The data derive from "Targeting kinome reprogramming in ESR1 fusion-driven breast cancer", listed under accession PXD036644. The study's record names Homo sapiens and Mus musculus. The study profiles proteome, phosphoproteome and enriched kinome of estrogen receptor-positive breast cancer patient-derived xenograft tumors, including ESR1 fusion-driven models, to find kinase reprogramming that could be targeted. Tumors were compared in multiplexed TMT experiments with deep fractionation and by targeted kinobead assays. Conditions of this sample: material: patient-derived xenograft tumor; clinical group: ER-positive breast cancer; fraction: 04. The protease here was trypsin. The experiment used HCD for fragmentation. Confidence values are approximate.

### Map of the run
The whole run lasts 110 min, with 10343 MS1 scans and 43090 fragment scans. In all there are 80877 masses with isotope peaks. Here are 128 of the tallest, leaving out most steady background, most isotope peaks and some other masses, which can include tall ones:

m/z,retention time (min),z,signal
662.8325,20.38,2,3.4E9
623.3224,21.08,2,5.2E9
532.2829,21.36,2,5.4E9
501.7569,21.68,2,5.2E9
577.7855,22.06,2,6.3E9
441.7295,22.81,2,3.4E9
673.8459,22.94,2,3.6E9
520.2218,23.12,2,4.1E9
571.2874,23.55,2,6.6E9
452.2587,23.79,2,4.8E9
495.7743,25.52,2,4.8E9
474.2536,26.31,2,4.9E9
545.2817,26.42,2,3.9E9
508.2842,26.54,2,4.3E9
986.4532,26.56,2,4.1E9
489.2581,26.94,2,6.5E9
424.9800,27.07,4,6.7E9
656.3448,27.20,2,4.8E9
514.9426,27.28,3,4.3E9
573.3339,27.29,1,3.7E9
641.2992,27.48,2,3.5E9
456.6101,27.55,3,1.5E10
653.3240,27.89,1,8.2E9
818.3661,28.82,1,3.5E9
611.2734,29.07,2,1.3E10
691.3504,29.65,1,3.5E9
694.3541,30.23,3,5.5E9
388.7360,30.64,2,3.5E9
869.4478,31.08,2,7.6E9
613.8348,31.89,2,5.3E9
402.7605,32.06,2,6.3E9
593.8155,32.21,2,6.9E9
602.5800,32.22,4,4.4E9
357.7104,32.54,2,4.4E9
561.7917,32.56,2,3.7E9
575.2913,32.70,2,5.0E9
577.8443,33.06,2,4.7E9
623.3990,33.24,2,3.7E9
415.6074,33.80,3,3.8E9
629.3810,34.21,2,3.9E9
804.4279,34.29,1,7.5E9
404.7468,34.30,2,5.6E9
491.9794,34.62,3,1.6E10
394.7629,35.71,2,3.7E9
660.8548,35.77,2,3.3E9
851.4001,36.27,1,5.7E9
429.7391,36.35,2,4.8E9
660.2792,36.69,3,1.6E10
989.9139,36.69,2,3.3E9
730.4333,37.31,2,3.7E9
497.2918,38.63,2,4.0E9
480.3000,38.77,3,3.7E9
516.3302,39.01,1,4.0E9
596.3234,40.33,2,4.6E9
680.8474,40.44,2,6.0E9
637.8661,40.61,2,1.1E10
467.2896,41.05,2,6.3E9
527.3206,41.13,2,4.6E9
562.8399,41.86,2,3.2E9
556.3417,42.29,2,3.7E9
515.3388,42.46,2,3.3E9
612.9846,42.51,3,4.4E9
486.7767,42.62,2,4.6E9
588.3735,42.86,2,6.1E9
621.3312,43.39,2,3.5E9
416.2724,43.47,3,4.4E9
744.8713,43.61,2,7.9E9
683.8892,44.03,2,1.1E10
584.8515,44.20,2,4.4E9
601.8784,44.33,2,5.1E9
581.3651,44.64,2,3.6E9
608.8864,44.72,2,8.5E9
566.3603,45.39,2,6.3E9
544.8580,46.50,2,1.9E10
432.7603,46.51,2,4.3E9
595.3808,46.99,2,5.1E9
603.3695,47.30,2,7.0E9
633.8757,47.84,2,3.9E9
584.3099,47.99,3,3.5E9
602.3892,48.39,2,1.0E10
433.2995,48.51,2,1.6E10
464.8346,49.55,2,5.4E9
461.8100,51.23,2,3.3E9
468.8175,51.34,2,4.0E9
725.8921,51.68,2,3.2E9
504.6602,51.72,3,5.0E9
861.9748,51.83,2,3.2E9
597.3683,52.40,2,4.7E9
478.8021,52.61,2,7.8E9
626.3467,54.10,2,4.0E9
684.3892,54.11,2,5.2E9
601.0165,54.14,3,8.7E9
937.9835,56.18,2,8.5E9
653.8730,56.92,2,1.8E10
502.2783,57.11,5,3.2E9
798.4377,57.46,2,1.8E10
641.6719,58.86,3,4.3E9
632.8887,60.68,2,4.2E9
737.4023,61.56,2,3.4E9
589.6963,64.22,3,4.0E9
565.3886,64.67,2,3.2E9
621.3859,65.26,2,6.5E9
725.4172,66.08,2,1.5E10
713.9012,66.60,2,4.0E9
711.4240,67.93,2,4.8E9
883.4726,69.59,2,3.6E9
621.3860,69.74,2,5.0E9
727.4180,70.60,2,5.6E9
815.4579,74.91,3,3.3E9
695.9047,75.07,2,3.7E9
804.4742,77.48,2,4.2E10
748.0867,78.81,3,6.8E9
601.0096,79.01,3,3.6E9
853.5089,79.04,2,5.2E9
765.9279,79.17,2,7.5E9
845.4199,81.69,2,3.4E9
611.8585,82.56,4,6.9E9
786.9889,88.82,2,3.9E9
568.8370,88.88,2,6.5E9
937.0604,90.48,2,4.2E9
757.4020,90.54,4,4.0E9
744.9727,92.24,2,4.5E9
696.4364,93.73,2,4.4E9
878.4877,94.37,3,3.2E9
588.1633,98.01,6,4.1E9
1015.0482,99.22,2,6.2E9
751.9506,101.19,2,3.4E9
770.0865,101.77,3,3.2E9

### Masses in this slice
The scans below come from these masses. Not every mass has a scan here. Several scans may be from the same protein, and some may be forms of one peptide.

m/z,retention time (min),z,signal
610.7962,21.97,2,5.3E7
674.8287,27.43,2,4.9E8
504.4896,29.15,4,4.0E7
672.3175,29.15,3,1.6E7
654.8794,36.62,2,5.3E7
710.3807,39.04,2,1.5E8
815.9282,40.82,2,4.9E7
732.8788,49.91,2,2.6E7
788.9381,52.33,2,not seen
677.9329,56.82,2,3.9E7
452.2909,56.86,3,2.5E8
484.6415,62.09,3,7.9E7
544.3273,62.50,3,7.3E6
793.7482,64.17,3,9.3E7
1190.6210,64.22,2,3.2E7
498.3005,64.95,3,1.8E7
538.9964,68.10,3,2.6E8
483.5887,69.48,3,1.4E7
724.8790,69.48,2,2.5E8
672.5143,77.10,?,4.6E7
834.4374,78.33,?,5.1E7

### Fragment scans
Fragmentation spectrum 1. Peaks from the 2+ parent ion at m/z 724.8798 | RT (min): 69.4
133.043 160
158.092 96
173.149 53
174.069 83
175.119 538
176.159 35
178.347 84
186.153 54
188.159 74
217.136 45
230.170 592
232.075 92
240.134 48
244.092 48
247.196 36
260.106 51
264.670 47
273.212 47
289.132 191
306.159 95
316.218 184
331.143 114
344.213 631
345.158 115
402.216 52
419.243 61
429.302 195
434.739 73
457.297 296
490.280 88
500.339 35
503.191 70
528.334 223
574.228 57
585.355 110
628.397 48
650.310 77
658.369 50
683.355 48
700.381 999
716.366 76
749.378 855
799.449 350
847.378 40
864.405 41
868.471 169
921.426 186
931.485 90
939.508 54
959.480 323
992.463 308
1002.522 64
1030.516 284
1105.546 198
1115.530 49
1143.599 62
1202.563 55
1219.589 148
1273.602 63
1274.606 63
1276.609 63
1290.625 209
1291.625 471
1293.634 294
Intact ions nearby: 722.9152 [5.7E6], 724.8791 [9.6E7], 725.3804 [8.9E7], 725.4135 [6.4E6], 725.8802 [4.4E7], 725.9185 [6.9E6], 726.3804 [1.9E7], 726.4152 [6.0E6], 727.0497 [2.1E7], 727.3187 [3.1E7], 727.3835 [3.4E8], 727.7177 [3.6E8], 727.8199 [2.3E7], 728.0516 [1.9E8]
Top candidate: [+229.1629]-NLAGDVC[+57.0215]AIMR, firm
Protein: SWI/SNF complex subunit SMARCC2 (SMARCC2, Q8TAQ2, Homo sapiens)
Peak assignments: 700.381 = b5, 749.378 = y6, 344.213 = b1, 230.170 = tag ion, 175.119 = y1, 799.449 = b6, 959.480 = b7, 992.463 = y9, 457.297 = b2, 1030.516 = b8, 528.334 = b3, 1105.546 = y10, 429.302 = a2, 289.132 = y2-NH3, 921.426 = y8, 316.218 = a1, 133.043 = C(cam) immonium, 345.158 = internal C[+57.0215]AI, 331.143 = internal VC[+57.0215]A, 585.355 = b4, 158.092 = y1-NH3, 306.159 = y2, 232.075 = internal C[+57.0215]A, 931.485 = a7, 490.280 = y4, 650.310 = y5, 716.366 = precursor-NH3++, 1002.522 = a8, 1143.599 = b9, 419.243 = y3, 402.216 = y3-NH3, 260.106 = internal VC[+57.0215], 244.092 = internal AGD, 683.355 = b5-NH3, 864.405 = y7, 847.378 = y7-NH3, 500.339 = a3

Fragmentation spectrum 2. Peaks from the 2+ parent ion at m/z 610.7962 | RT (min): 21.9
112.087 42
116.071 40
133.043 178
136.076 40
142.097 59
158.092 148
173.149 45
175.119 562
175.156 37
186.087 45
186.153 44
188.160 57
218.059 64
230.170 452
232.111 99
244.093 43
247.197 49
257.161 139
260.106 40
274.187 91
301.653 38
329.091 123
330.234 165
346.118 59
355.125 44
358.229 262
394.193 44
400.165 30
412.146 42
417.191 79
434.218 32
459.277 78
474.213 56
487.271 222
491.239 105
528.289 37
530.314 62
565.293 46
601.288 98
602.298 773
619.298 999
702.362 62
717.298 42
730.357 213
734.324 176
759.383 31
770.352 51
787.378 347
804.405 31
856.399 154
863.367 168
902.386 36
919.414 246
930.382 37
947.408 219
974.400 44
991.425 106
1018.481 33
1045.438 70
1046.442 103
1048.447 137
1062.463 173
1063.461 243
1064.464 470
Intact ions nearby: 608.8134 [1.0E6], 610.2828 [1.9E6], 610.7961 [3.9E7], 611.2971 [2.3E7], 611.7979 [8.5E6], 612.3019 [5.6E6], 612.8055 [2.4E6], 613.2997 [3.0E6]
Top candidate: [+229.1629]-QEDQGC[+57.0215]VR, firm
Protein: Kinesin-like protein KIF20A (KIF20A, O95235, Homo sapiens)
Peak assignments: 619.298 = y5, 602.298 = b3, 175.119 = y1, 230.170 = tag ion, 787.378 = b5, 358.229 = b1, 919.414 = a6, 487.271 = b2, 947.408 = b6, 730.357 = b4, 133.043 = C(cam) immonium, 734.324 = y6, 863.367 = y7, 330.234 = a1, 158.092 = y1-NH3, 257.161 = y2-NH3, 491.239 = y4, 232.111 = internal C[+57.0215]V-CO, 274.187 = y2, 417.191 = y3-NH3, 459.277 = a2, 218.059 = internal GC[+57.0215], 702.362 = a4, 346.118 = internal QGC[+57.0215], 474.213 = y4-NH3, 770.352 = b5-NH3, 186.087 = internal QG, 244.093 = internal DQ, 112.087 = R-NH3 immonium, 717.298 = y6-NH3, 260.106 = internal C[+57.0215]V, 930.382 = b6-NH3, 434.218 = y3, 759.383 = a5

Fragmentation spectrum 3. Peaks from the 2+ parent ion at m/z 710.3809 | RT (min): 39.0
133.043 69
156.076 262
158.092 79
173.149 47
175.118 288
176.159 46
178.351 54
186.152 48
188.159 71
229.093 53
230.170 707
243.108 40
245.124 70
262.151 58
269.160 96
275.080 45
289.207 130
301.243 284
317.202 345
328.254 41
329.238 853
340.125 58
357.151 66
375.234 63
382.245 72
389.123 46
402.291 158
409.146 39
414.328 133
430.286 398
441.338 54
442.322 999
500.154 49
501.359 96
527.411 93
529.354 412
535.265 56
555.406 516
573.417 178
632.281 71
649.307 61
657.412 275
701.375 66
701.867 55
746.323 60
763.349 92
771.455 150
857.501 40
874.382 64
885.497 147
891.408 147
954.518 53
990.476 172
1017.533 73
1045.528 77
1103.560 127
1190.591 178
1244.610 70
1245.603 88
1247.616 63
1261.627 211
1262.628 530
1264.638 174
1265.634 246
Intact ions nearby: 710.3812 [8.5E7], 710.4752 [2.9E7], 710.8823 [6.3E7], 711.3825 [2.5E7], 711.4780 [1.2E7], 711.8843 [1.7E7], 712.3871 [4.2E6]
Top candidate: [+229.1629]-SLVQNNC[+57.0215]LSR, firm
Protein: SWI/SNF complex subunit SMARCC2 (SMARCC2, Q8TAQ2, Homo sapiens)
Peak assignments: 230.170 = tag ion, 529.354 = b3, 430.286 = b2, 317.202 = b1, 175.118 = y1, 657.412 = b4, 990.476 = y8, 402.291 = a2, 771.455 = b5, 891.408 = y7, 885.497 = b6, 289.207 = a1, 1103.560 = y9, 501.359 = a3, 763.349 = y6, 158.092 = y1-NH3, 1045.528 = b7, 1017.533 = a7, 632.281 = y5-NH3, 245.124 = y2-NH3, 133.043 = C(cam) immonium, 701.375 = precursor-H2O++, 357.151 = internal QNN, 874.382 = y7-NH3, 375.234 = y3, 649.307 = y5, 746.323 = y6-NH3, 262.151 = y2, 535.265 = y4, 701.867 = precursor-NH3++, 389.123 = internal NNC[+57.0215], 857.501 = a6

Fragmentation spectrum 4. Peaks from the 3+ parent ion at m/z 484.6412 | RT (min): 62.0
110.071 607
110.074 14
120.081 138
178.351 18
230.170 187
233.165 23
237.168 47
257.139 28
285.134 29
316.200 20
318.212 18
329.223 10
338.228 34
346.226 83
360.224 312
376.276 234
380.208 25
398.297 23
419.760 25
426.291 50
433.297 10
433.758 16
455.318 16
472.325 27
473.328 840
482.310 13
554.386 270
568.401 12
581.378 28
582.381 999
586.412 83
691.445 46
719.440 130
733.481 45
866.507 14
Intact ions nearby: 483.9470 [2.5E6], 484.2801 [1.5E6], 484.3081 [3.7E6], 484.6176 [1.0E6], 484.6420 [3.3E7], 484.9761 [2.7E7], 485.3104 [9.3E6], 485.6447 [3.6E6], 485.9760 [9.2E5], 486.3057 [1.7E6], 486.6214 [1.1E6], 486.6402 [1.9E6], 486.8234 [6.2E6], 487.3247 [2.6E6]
Top candidate: [+229.1629]-PVGVHFLPK[+229.1629], firm
Protein: Adenosylhomocysteinase (AHCY, P23526, Homo sapiens)
Peak assignments: 582.381 = b4, 473.328 = y2, 110.071 = H immonium, 360.224 = b5++, 554.386 = a4, 376.276 = y1, 230.170 = tag ion, 120.081 = F immonium, 719.440 = b5, 586.412 = y3, 426.291 = b2, 237.168 = y2++, 691.445 = a5, 733.481 = y4, 285.134 = internal HF, 257.139 = internal HF-CO, 398.297 = a2, 433.758 = b6++, 455.318 = a3, 866.507 = b6, 568.401 = y3-H2O

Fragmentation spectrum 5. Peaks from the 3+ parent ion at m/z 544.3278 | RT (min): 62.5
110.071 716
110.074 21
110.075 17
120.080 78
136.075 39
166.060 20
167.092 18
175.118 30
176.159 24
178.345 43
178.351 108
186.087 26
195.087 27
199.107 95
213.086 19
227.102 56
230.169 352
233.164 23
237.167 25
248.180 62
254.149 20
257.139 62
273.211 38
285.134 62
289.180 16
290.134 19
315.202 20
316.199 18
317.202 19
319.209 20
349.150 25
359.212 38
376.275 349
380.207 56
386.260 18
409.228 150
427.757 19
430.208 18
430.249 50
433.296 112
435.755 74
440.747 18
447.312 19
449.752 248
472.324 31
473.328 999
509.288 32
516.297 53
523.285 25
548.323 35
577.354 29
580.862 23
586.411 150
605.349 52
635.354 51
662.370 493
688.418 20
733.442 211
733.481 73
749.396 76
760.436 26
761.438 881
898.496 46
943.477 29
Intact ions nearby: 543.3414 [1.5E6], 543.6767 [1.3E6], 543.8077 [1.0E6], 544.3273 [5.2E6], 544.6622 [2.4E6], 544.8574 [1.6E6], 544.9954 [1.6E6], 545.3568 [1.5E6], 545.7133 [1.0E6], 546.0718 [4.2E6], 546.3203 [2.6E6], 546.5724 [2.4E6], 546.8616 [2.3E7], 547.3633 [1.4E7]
Top candidate: no reliable match

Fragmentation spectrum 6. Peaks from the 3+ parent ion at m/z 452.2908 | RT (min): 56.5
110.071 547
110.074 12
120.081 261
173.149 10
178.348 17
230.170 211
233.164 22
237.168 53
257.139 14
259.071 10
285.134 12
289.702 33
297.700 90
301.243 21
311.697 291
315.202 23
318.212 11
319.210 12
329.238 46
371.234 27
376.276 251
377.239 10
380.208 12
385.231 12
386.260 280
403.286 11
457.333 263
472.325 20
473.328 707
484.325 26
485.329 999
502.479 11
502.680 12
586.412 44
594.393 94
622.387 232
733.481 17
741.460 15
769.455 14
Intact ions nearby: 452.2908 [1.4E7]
Against scan 4, the neutral mass is about 97.05 Da lighter. Shared peaks include that scan's y1, y2, y2++, y3 and y4. Shifted by that mass, divided by the ion's charge: that scan's b2 to 329.238 (b1 here), b4 to 485.329 (b3 here), b5 to 622.387 (b4 here), b5++ to 311.697 (b4++ here), b6 to 769.455 (b5 here).
Top candidate: [+229.1629]-VGVHFLPK[+229.1629], firm
Protein: Adenosylhomocysteinase (AHCY, P23526, Homo sapiens)
Peak assignments: 485.329 = b3, 473.328 = y2, 110.071 = H immonium, 311.697 = b4++, 386.260 = b2, 457.333 = a3, 120.081 = F immonium, 376.276 = y1, 622.387 = b4, 230.170 = tag ion, 594.393 = a4, 237.168 = y2++, 329.238 = b1, 586.412 = y3, 301.243 = a1, 733.481 = y4, 741.460 = a5, 257.139 = internal HF-CO, 769.455 = b5, 285.134 = internal HF, 385.231 = b5++

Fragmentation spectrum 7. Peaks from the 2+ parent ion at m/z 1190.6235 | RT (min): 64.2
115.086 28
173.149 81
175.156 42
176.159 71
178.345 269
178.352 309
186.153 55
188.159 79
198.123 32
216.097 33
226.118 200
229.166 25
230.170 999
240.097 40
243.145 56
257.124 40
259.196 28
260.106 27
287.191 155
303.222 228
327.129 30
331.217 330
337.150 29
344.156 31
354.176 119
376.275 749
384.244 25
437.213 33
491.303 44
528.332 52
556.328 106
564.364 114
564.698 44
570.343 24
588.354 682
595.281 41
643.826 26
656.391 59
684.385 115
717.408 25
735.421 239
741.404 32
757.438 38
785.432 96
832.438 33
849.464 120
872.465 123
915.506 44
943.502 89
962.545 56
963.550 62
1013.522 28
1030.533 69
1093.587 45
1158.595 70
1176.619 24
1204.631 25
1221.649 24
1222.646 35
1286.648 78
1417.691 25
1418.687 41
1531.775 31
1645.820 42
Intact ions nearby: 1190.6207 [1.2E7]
Top candidate: [+229.1629]-TPQQTSASQQMLNFPDK[+229.1629] with an M+1 precursor, firm
Protein: SWI/SNF complex subunit SMARCC2 (SMARCC2, Q8TAQ2, Homo sapiens)
Peak assignments: 230.170 = tag ion, 376.275 = y1, 588.354 = y3, 331.217 = b1, 735.421 = y4, 303.222 = a1, 226.118 = internal PQ, 872.465 = b6, 849.464 = y5, 354.176 = internal PQQ, 684.385 = b4, 556.328 = b3, 785.432 = b5, 943.502 = b7, 1286.648 = b10, 1158.595 = b9, 1030.533 = b8, 963.550 = y6 iso1, 656.391 = a4, 962.545 = y6, 528.332 = a3, 1093.587 = y7, 915.506 = a7, 491.303 = y2, 1418.687 = b11 iso1, 257.124 = internal QQ, 757.438 = a5, 1222.646 = y8 iso1, 216.097 = internal SQ, 832.438 = y5-NH3, 198.123 = internal PQ-CO, 344.156 = internal SQQ, 260.106 = internal QM, 1417.691 = b11, 717.408 = y4-H2O, 570.343 = y3-H2O, 1221.649 = y8

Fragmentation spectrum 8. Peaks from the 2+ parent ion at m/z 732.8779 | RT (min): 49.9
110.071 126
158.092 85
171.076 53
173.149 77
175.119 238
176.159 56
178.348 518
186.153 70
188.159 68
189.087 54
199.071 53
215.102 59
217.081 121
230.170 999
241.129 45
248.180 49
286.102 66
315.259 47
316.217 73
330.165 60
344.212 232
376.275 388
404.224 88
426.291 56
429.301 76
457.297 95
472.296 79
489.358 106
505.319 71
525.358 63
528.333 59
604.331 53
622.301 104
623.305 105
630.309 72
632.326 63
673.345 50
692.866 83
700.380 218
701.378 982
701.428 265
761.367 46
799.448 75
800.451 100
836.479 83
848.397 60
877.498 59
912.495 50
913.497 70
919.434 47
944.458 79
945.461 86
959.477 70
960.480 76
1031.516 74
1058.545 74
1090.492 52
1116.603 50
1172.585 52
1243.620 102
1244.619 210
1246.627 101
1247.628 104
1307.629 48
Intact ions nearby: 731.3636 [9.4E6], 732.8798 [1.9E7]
Relative to scan 1, this peptide measures about 16.00 Da heavier. Recurring here: that scan's b1, b2, b3, b5, b6, b7 and y1.
Top candidate: [+229.1629]-NLAGDVC[+57.0215]AIM[+15.9949]R, firm
Protein: SWI/SNF complex subunit SMARCC2 (SMARCC2, Q8TAQ2, Homo sapiens)
Peak assignments: 230.170 = tag ion, 701.378 = y6-CH4SO, 175.119 = y1, 344.212 = b1, 700.380 = b5, 457.297 = b2, 945.461 = y9-CH4SO iso1, 158.092 = y1-NH3, 944.458 = y9-CH4SO, 960.480 = b7 iso1, 429.301 = a2, 799.448 = b6, 316.217 = a1, 959.477 = b7, 528.333 = b3

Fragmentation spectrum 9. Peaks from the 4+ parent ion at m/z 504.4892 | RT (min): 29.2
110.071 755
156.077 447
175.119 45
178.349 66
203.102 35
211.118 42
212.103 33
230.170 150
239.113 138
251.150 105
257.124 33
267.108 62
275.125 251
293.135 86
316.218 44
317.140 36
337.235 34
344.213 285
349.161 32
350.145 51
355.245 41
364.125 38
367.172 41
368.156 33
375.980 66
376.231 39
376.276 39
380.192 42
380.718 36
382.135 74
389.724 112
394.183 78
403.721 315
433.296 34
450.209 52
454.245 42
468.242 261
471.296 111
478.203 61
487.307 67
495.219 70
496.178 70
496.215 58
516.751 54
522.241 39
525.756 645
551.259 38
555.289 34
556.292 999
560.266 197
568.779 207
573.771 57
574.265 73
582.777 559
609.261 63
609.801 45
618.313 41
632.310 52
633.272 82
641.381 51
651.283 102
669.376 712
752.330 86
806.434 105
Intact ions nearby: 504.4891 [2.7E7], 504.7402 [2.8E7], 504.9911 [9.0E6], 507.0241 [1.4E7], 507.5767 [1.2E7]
Top candidate: [+229.1629]-NPDLHEDNVTEQTHH, firm
Protein: SWI/SNF complex subunit SMARCC2 (SMARCC2, Q8TAQ2, Homo sapiens)
Peak assignments: 556.292 = b3, 110.071 = H immonium, 669.376 = b4, 525.756 = b7++, 582.777 = b8++, 156.077 = y1, 403.721 = b5++, 344.213 = b1, 468.242 = b6++, 275.125 = y2-H2O, 230.170 = tag ion, 239.113 = internal TH, 806.434 = b5, 251.150 = internal LH, 651.283 = y5, 752.330 = y6, 293.135 = y2, 633.272 = y5-H2O, 394.183 = y3, 382.135 = internal HED, 574.265 = b8-NH3++, 496.178 = internal HEDN, 495.219 = internal DLHE, 267.108 = internal HE, 496.215 = internal EQTH, 573.771 = b8-H2O++, 516.751 = b7-H2O++, 632.310 = b9++, 641.381 = a4, 316.218 = a1, 380.192 = internal LHE, 211.118 = internal TH-CO, 367.172 = internal QTH, 522.241 = y4, 364.125 = internal HED-H2O, 317.140 = y5-H2O++, 368.156 = y6-NH3++, 349.161 = internal QTH-H2O

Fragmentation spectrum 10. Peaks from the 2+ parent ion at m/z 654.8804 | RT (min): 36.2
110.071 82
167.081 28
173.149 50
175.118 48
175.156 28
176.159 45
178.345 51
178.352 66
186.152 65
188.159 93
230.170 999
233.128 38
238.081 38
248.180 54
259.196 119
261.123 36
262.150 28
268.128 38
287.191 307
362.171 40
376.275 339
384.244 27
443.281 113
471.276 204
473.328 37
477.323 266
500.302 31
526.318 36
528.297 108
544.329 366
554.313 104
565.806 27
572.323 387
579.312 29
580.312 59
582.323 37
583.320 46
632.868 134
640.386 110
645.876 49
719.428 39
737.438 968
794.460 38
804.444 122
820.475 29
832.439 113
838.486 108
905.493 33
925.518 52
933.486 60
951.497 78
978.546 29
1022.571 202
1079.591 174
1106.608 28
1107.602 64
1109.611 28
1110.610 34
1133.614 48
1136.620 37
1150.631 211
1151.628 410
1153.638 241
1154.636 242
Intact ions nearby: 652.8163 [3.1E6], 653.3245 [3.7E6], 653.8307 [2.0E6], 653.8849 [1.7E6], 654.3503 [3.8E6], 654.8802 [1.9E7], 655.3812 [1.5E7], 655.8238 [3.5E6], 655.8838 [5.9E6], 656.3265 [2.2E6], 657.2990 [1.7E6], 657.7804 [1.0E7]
Top candidate: [+229.1629]-GPSTPYTK[+229.1629], firm
Protein: SWI/SNF complex subunit SMARCC2 (SMARCC2, Q8TAQ2, Homo sapiens)
Peak assignments: 230.170 = tag ion, 737.438 = y4, 572.323 = b4, 544.329 = a4, 376.275 = y1, 287.191 = b1, 477.323 = y2, 471.276 = b3, 1022.571 = y7, 804.444 = a6, 259.196 = a1, 443.281 = a3, 832.439 = b6, 640.386 = y3, 838.486 = y5, 554.313 = b4-H2O, 933.486 = b7, 925.518 = y6, 645.876 = precursor-H2O++, 362.171 = internal TPY, 719.428 = y4-H2O, 233.128 = internal PY-CO, 261.123 = internal PY, 905.493 = a7, 820.475 = y5-H2O, 384.244 = b2

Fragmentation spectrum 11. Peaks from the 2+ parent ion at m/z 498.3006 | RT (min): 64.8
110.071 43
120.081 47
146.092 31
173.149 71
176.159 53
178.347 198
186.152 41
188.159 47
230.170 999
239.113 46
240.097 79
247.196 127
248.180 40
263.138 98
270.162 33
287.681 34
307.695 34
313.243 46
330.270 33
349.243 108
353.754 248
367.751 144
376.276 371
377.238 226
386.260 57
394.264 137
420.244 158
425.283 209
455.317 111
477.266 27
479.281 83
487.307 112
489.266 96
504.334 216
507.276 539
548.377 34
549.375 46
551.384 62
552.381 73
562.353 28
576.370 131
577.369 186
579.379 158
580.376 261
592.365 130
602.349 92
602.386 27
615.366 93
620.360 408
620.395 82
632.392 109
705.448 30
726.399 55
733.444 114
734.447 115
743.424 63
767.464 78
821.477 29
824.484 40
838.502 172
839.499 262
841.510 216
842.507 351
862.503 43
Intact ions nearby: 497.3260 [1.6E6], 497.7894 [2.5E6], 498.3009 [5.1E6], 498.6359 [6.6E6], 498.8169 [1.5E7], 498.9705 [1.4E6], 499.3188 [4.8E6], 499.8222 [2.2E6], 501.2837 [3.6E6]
Top candidate: no reliable match

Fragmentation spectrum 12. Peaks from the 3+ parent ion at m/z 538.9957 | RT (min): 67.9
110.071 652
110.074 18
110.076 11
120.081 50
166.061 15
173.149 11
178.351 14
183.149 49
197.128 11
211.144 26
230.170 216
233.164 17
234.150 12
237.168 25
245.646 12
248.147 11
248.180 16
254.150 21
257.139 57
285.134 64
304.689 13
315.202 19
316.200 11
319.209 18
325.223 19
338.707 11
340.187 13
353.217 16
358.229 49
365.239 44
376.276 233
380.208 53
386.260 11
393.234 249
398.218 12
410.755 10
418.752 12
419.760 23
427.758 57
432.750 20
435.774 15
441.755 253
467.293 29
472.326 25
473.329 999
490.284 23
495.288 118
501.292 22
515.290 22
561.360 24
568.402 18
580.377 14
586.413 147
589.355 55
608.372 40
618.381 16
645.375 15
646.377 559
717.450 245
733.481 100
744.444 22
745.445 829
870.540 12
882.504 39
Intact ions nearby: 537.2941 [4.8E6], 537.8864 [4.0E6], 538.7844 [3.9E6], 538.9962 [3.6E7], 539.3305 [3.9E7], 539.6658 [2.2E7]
Compared with scan 4, this peptide measures about 163.06 Da heavier. Recurring here: scan 4's y1, y2, y2++, y3 and y4. Moved by the same mass, divided by the ion's charge: that scan's b2 to 589.355 (b3 here), b4 to 745.445 (b5 here), b5 to 882.504 (b6 here), b5++ to 441.755 (b6++ here), b6++ to 515.290 (b7++ here).
Top candidate: [+229.1629]-YPVGVHFLPK[+229.1629], firm
Protein: Adenosylhomocysteinase (AHCY, P23526, Homo sapiens)
Peak assignments: 473.329 = y2, 745.445 = b5, 110.071 = H immonium, 646.377 = b4, 441.755 = b6++, 393.234 = b1, 717.450 = a5, 376.276 = y1, 230.170 = tag ion, 586.413 = y3, 733.481 = y4, 285.134 = internal HF, 257.139 = internal HF-CO, 589.355 = b3, 120.081 = F immonium, 183.149 = internal LP-CO, 365.239 = a1, 882.504 = b6, 211.144 = internal LP, 237.168 = y2++, 561.360 = a3, 490.284 = b2, 515.290 = b7++, 254.150 = internal PVG, 432.750 = b6-H2O++, 568.402 = y3-H2O, 618.381 = a4, 353.217 = internal PVGV, 435.774 = y5++, 870.540 = y5, 398.218 = internal HFL, 197.128 = internal PV

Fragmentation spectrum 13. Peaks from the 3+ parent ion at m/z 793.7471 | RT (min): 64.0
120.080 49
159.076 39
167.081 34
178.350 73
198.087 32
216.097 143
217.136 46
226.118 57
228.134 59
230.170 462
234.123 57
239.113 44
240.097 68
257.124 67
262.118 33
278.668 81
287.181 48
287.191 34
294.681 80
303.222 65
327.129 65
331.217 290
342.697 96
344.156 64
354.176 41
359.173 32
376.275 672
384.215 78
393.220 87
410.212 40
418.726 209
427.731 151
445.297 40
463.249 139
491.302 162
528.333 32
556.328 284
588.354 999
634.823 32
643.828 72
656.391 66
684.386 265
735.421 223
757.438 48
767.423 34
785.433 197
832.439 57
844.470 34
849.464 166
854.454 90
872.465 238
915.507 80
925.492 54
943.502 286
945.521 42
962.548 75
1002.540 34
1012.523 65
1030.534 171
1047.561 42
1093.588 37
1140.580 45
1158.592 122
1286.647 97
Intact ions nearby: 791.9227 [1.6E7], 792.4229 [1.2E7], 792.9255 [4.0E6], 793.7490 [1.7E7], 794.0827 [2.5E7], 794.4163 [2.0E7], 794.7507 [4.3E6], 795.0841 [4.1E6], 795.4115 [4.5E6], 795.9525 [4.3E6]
Top candidate: [+229.1629]-TPQQTSASQQMLNFPDK[+229.1629], firm
Protein: SWI/SNF complex subunit SMARCC2 (SMARCC2, Q8TAQ2, Homo sapiens)
Peak assignments: 588.354 = y3, 376.275 = y1, 230.170 = tag ion, 331.217 = b1, 943.502 = b7, 556.328 = b3, 684.386 = b4, 872.465 = b6, 735.421 = y4, 785.433 = b5, 1030.534 = b8, 849.464 = y5, 491.302 = y2, 216.097 = internal SQ, 1158.592 = b9, 1286.647 = b10, 854.454 = b6-H2O, 915.507 = a7, 294.681 = y3++, 962.548 = y6, 257.124 = internal QQ, 656.391 = a4, 303.222 = a1, 1012.523 = b8-H2O, 344.156 = internal SQQ, 228.134 = internal LN, 832.439 = y5-NH3, 226.118 = internal PQ, 234.123 = internal NF-CO, 925.492 = b7-H2O, 120.080 = F immonium, 757.438 = a5, 1140.580 = b9-H2O, 945.521 = y6-NH3, 354.176 = internal PQQ, 159.076 = internal SA, 1093.588 = y7, 767.423 = b5-H2O, 844.470 = a6, 1002.540 = a8, 262.118 = internal NF, 359.173 = internal MLN, 528.333 = a3, 198.087 = internal SQ-H2O

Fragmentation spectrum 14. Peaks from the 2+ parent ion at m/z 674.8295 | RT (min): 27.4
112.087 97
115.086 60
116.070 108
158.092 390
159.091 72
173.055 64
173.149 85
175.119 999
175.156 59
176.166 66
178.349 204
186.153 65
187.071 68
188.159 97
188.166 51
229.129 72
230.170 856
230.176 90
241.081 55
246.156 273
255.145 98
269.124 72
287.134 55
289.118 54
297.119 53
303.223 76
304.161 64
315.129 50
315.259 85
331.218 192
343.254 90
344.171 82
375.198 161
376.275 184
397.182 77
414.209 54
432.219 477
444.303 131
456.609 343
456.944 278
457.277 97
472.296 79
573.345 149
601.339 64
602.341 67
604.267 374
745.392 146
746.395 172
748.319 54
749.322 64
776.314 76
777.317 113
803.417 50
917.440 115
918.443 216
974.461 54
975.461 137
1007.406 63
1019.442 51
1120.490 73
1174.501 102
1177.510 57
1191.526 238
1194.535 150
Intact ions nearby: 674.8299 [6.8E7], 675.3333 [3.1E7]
Top candidate: [+229.1629]-IEESGNDEAR, good; else [+229.1629]-TLEGDGDQER, speculative
Protein: SWI/SNF complex subunit SMARCC2 (SMARCC2, Q8TAQ2, Homo sapiens)
Peak assignments under the best match: 175.119 = y1, 230.170 = tag ion, 158.092 = y1-NH3, 604.267 = y5, 246.156 = y2, 375.198 = y3, 573.345 = a3, 745.392 = b5, 444.303 = a2, 112.087 = R-NH3 immonium, 343.254 = b1, 315.259 = a1, 472.296 = b2, 229.129 = y2-NH3, 601.339 = b3, 974.461 = b7, 748.319 = y7

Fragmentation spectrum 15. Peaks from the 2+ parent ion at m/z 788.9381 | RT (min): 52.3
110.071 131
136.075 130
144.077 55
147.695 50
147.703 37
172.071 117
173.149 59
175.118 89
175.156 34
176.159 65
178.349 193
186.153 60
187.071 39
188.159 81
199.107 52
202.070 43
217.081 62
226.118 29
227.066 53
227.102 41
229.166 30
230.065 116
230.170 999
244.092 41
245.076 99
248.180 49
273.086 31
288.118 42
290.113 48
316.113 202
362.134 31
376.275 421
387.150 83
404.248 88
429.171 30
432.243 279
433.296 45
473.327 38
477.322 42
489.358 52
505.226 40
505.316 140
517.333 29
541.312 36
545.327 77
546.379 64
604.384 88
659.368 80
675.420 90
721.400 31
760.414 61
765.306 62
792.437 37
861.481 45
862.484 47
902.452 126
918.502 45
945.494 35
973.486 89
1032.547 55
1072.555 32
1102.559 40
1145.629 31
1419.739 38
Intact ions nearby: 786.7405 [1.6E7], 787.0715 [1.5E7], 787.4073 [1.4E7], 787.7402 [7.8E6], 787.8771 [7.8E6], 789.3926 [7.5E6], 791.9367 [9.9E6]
Top candidate: [+229.1629]-W[+15.9949]LNENAVEK[+229.1629], good
Protein: Adenosylhomocysteinase (AHCY, P23526, Homo sapiens)
Peak assignments: 230.170 = tag ion, 376.275 = y1, 432.243 = b1, 505.316 = y2, 902.452 = b5, 675.420 = y4, 973.486 = b6, 604.384 = y3, 404.248 = a1, 659.368 = b3, 545.327 = b2, 1032.547 = y7, 918.502 = y6, 945.494 = a6, 1072.555 = b7, 1145.629 = y8, 429.171 = internal NENA, 517.333 = a2

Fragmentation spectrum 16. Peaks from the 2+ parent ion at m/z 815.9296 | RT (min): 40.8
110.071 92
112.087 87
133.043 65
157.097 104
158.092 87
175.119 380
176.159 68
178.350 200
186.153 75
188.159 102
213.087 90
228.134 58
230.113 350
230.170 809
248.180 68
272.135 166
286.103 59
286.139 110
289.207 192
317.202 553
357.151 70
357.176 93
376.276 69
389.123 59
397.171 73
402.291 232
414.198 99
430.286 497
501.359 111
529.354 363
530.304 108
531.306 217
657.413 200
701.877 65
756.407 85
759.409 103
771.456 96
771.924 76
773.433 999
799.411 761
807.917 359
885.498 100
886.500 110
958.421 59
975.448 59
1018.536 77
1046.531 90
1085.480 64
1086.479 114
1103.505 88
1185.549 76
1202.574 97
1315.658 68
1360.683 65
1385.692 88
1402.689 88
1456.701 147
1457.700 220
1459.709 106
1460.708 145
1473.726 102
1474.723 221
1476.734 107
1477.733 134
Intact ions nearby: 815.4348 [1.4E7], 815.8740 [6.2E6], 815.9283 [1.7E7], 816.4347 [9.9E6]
Against scan 3, the neutral mass is about 211.10 Da heavier. The peaks in common include scan 3's b1, b2, b3, b4, b5 and b6.
Top candidate: [+229.1629]-SLVQNNC[+57.0215]LSRPN, firm
Protein: SWI/SNF complex subunit SMARCC2 (SMARCC2, Q8TAQ2, Homo sapiens)
Peak assignments: 230.170 = tag ion, 317.202 = b1, 430.286 = b2, 529.354 = b3, 230.113 = y2, 402.291 = a2, 657.413 = b4, 289.207 = a1, 501.359 = a3, 886.500 = b6 iso1, 885.498 = b6, 771.456 = b5, 213.087 = y2-NH3, 112.087 = R-NH3 immonium, 357.151 = internal QNN, 133.043 = C(cam) immonium, 1085.480 = y9-NH3, 389.123 = internal NNC[+57.0215]

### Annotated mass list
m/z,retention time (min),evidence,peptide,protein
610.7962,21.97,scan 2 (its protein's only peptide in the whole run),[+229.1629]-QEDQGC[+57.0215]VR,KIF20A (rests on one peptide)
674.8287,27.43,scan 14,[+229.1629]-IEESGNDEAR,SMARCC2
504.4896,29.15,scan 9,[+229.1629]-NPDLHEDNVTEQTHH,SMARCC2
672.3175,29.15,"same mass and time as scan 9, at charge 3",[+229.1629]-NPDLHEDNVTEQTHH,SMARCC2
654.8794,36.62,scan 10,[+229.1629]-GPSTPYTK[+229.1629],SMARCC2
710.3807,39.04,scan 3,[+229.1629]-SLVQNNC[+57.0215]LSR,SMARCC2
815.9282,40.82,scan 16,[+229.1629]-SLVQNNC[+57.0215]LSRPN,SMARCC2
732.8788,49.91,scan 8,[+229.1629]-NLAGDVC[+57.0215]AIM[+15.9949]R,SMARCC2
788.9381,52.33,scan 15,[+229.1629]-W[+15.9949]LNENAVEK[+229.1629],AHCY
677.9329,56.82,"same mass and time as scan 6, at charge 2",[+229.1629]-VGVHFLPK[+229.1629],AHCY
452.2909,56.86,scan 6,[+229.1629]-VGVHFLPK[+229.1629],AHCY
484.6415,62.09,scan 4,[+229.1629]-PVGVHFLPK[+229.1629],AHCY
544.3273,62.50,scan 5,unassigned,-
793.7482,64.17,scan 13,[+229.1629]-TPQQTSASQQMLNFPDK[+229.1629],SMARCC2
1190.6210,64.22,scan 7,[+229.1629]-TPQQTSASQQMLNFPDK[+229.1629] with an M+1 precursor,SMARCC2
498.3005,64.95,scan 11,unassigned,-
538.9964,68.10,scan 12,[+229.1629]-YPVGVHFLPK[+229.1629],AHCY
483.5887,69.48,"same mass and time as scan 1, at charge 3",[+229.1629]-NLAGDVC[+57.0215]AIMR,SMARCC2
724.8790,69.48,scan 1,[+229.1629]-NLAGDVC[+57.0215]AIMR,SMARCC2
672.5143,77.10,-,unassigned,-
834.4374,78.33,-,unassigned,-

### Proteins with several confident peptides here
- Scans 1, 3, 7, 8, 9, 10, 13, 14 and 16: 7 peptides of SWI/SNF complex subunit SMARCC2 (SMARCC2, Q8TAQ2, Homo sapiens). These scans cover residues 130-141, 319-326, 409-423, 489-499, 548-564 and 751-760 of its 1214 residues.
- Scans 4, 6, 12 and 15: 4 peptides of Adenosylhomocysteinase (AHCY, P23526, Homo sapiens). These scans cover residues 310-318 and 379-388 of its 432 residues.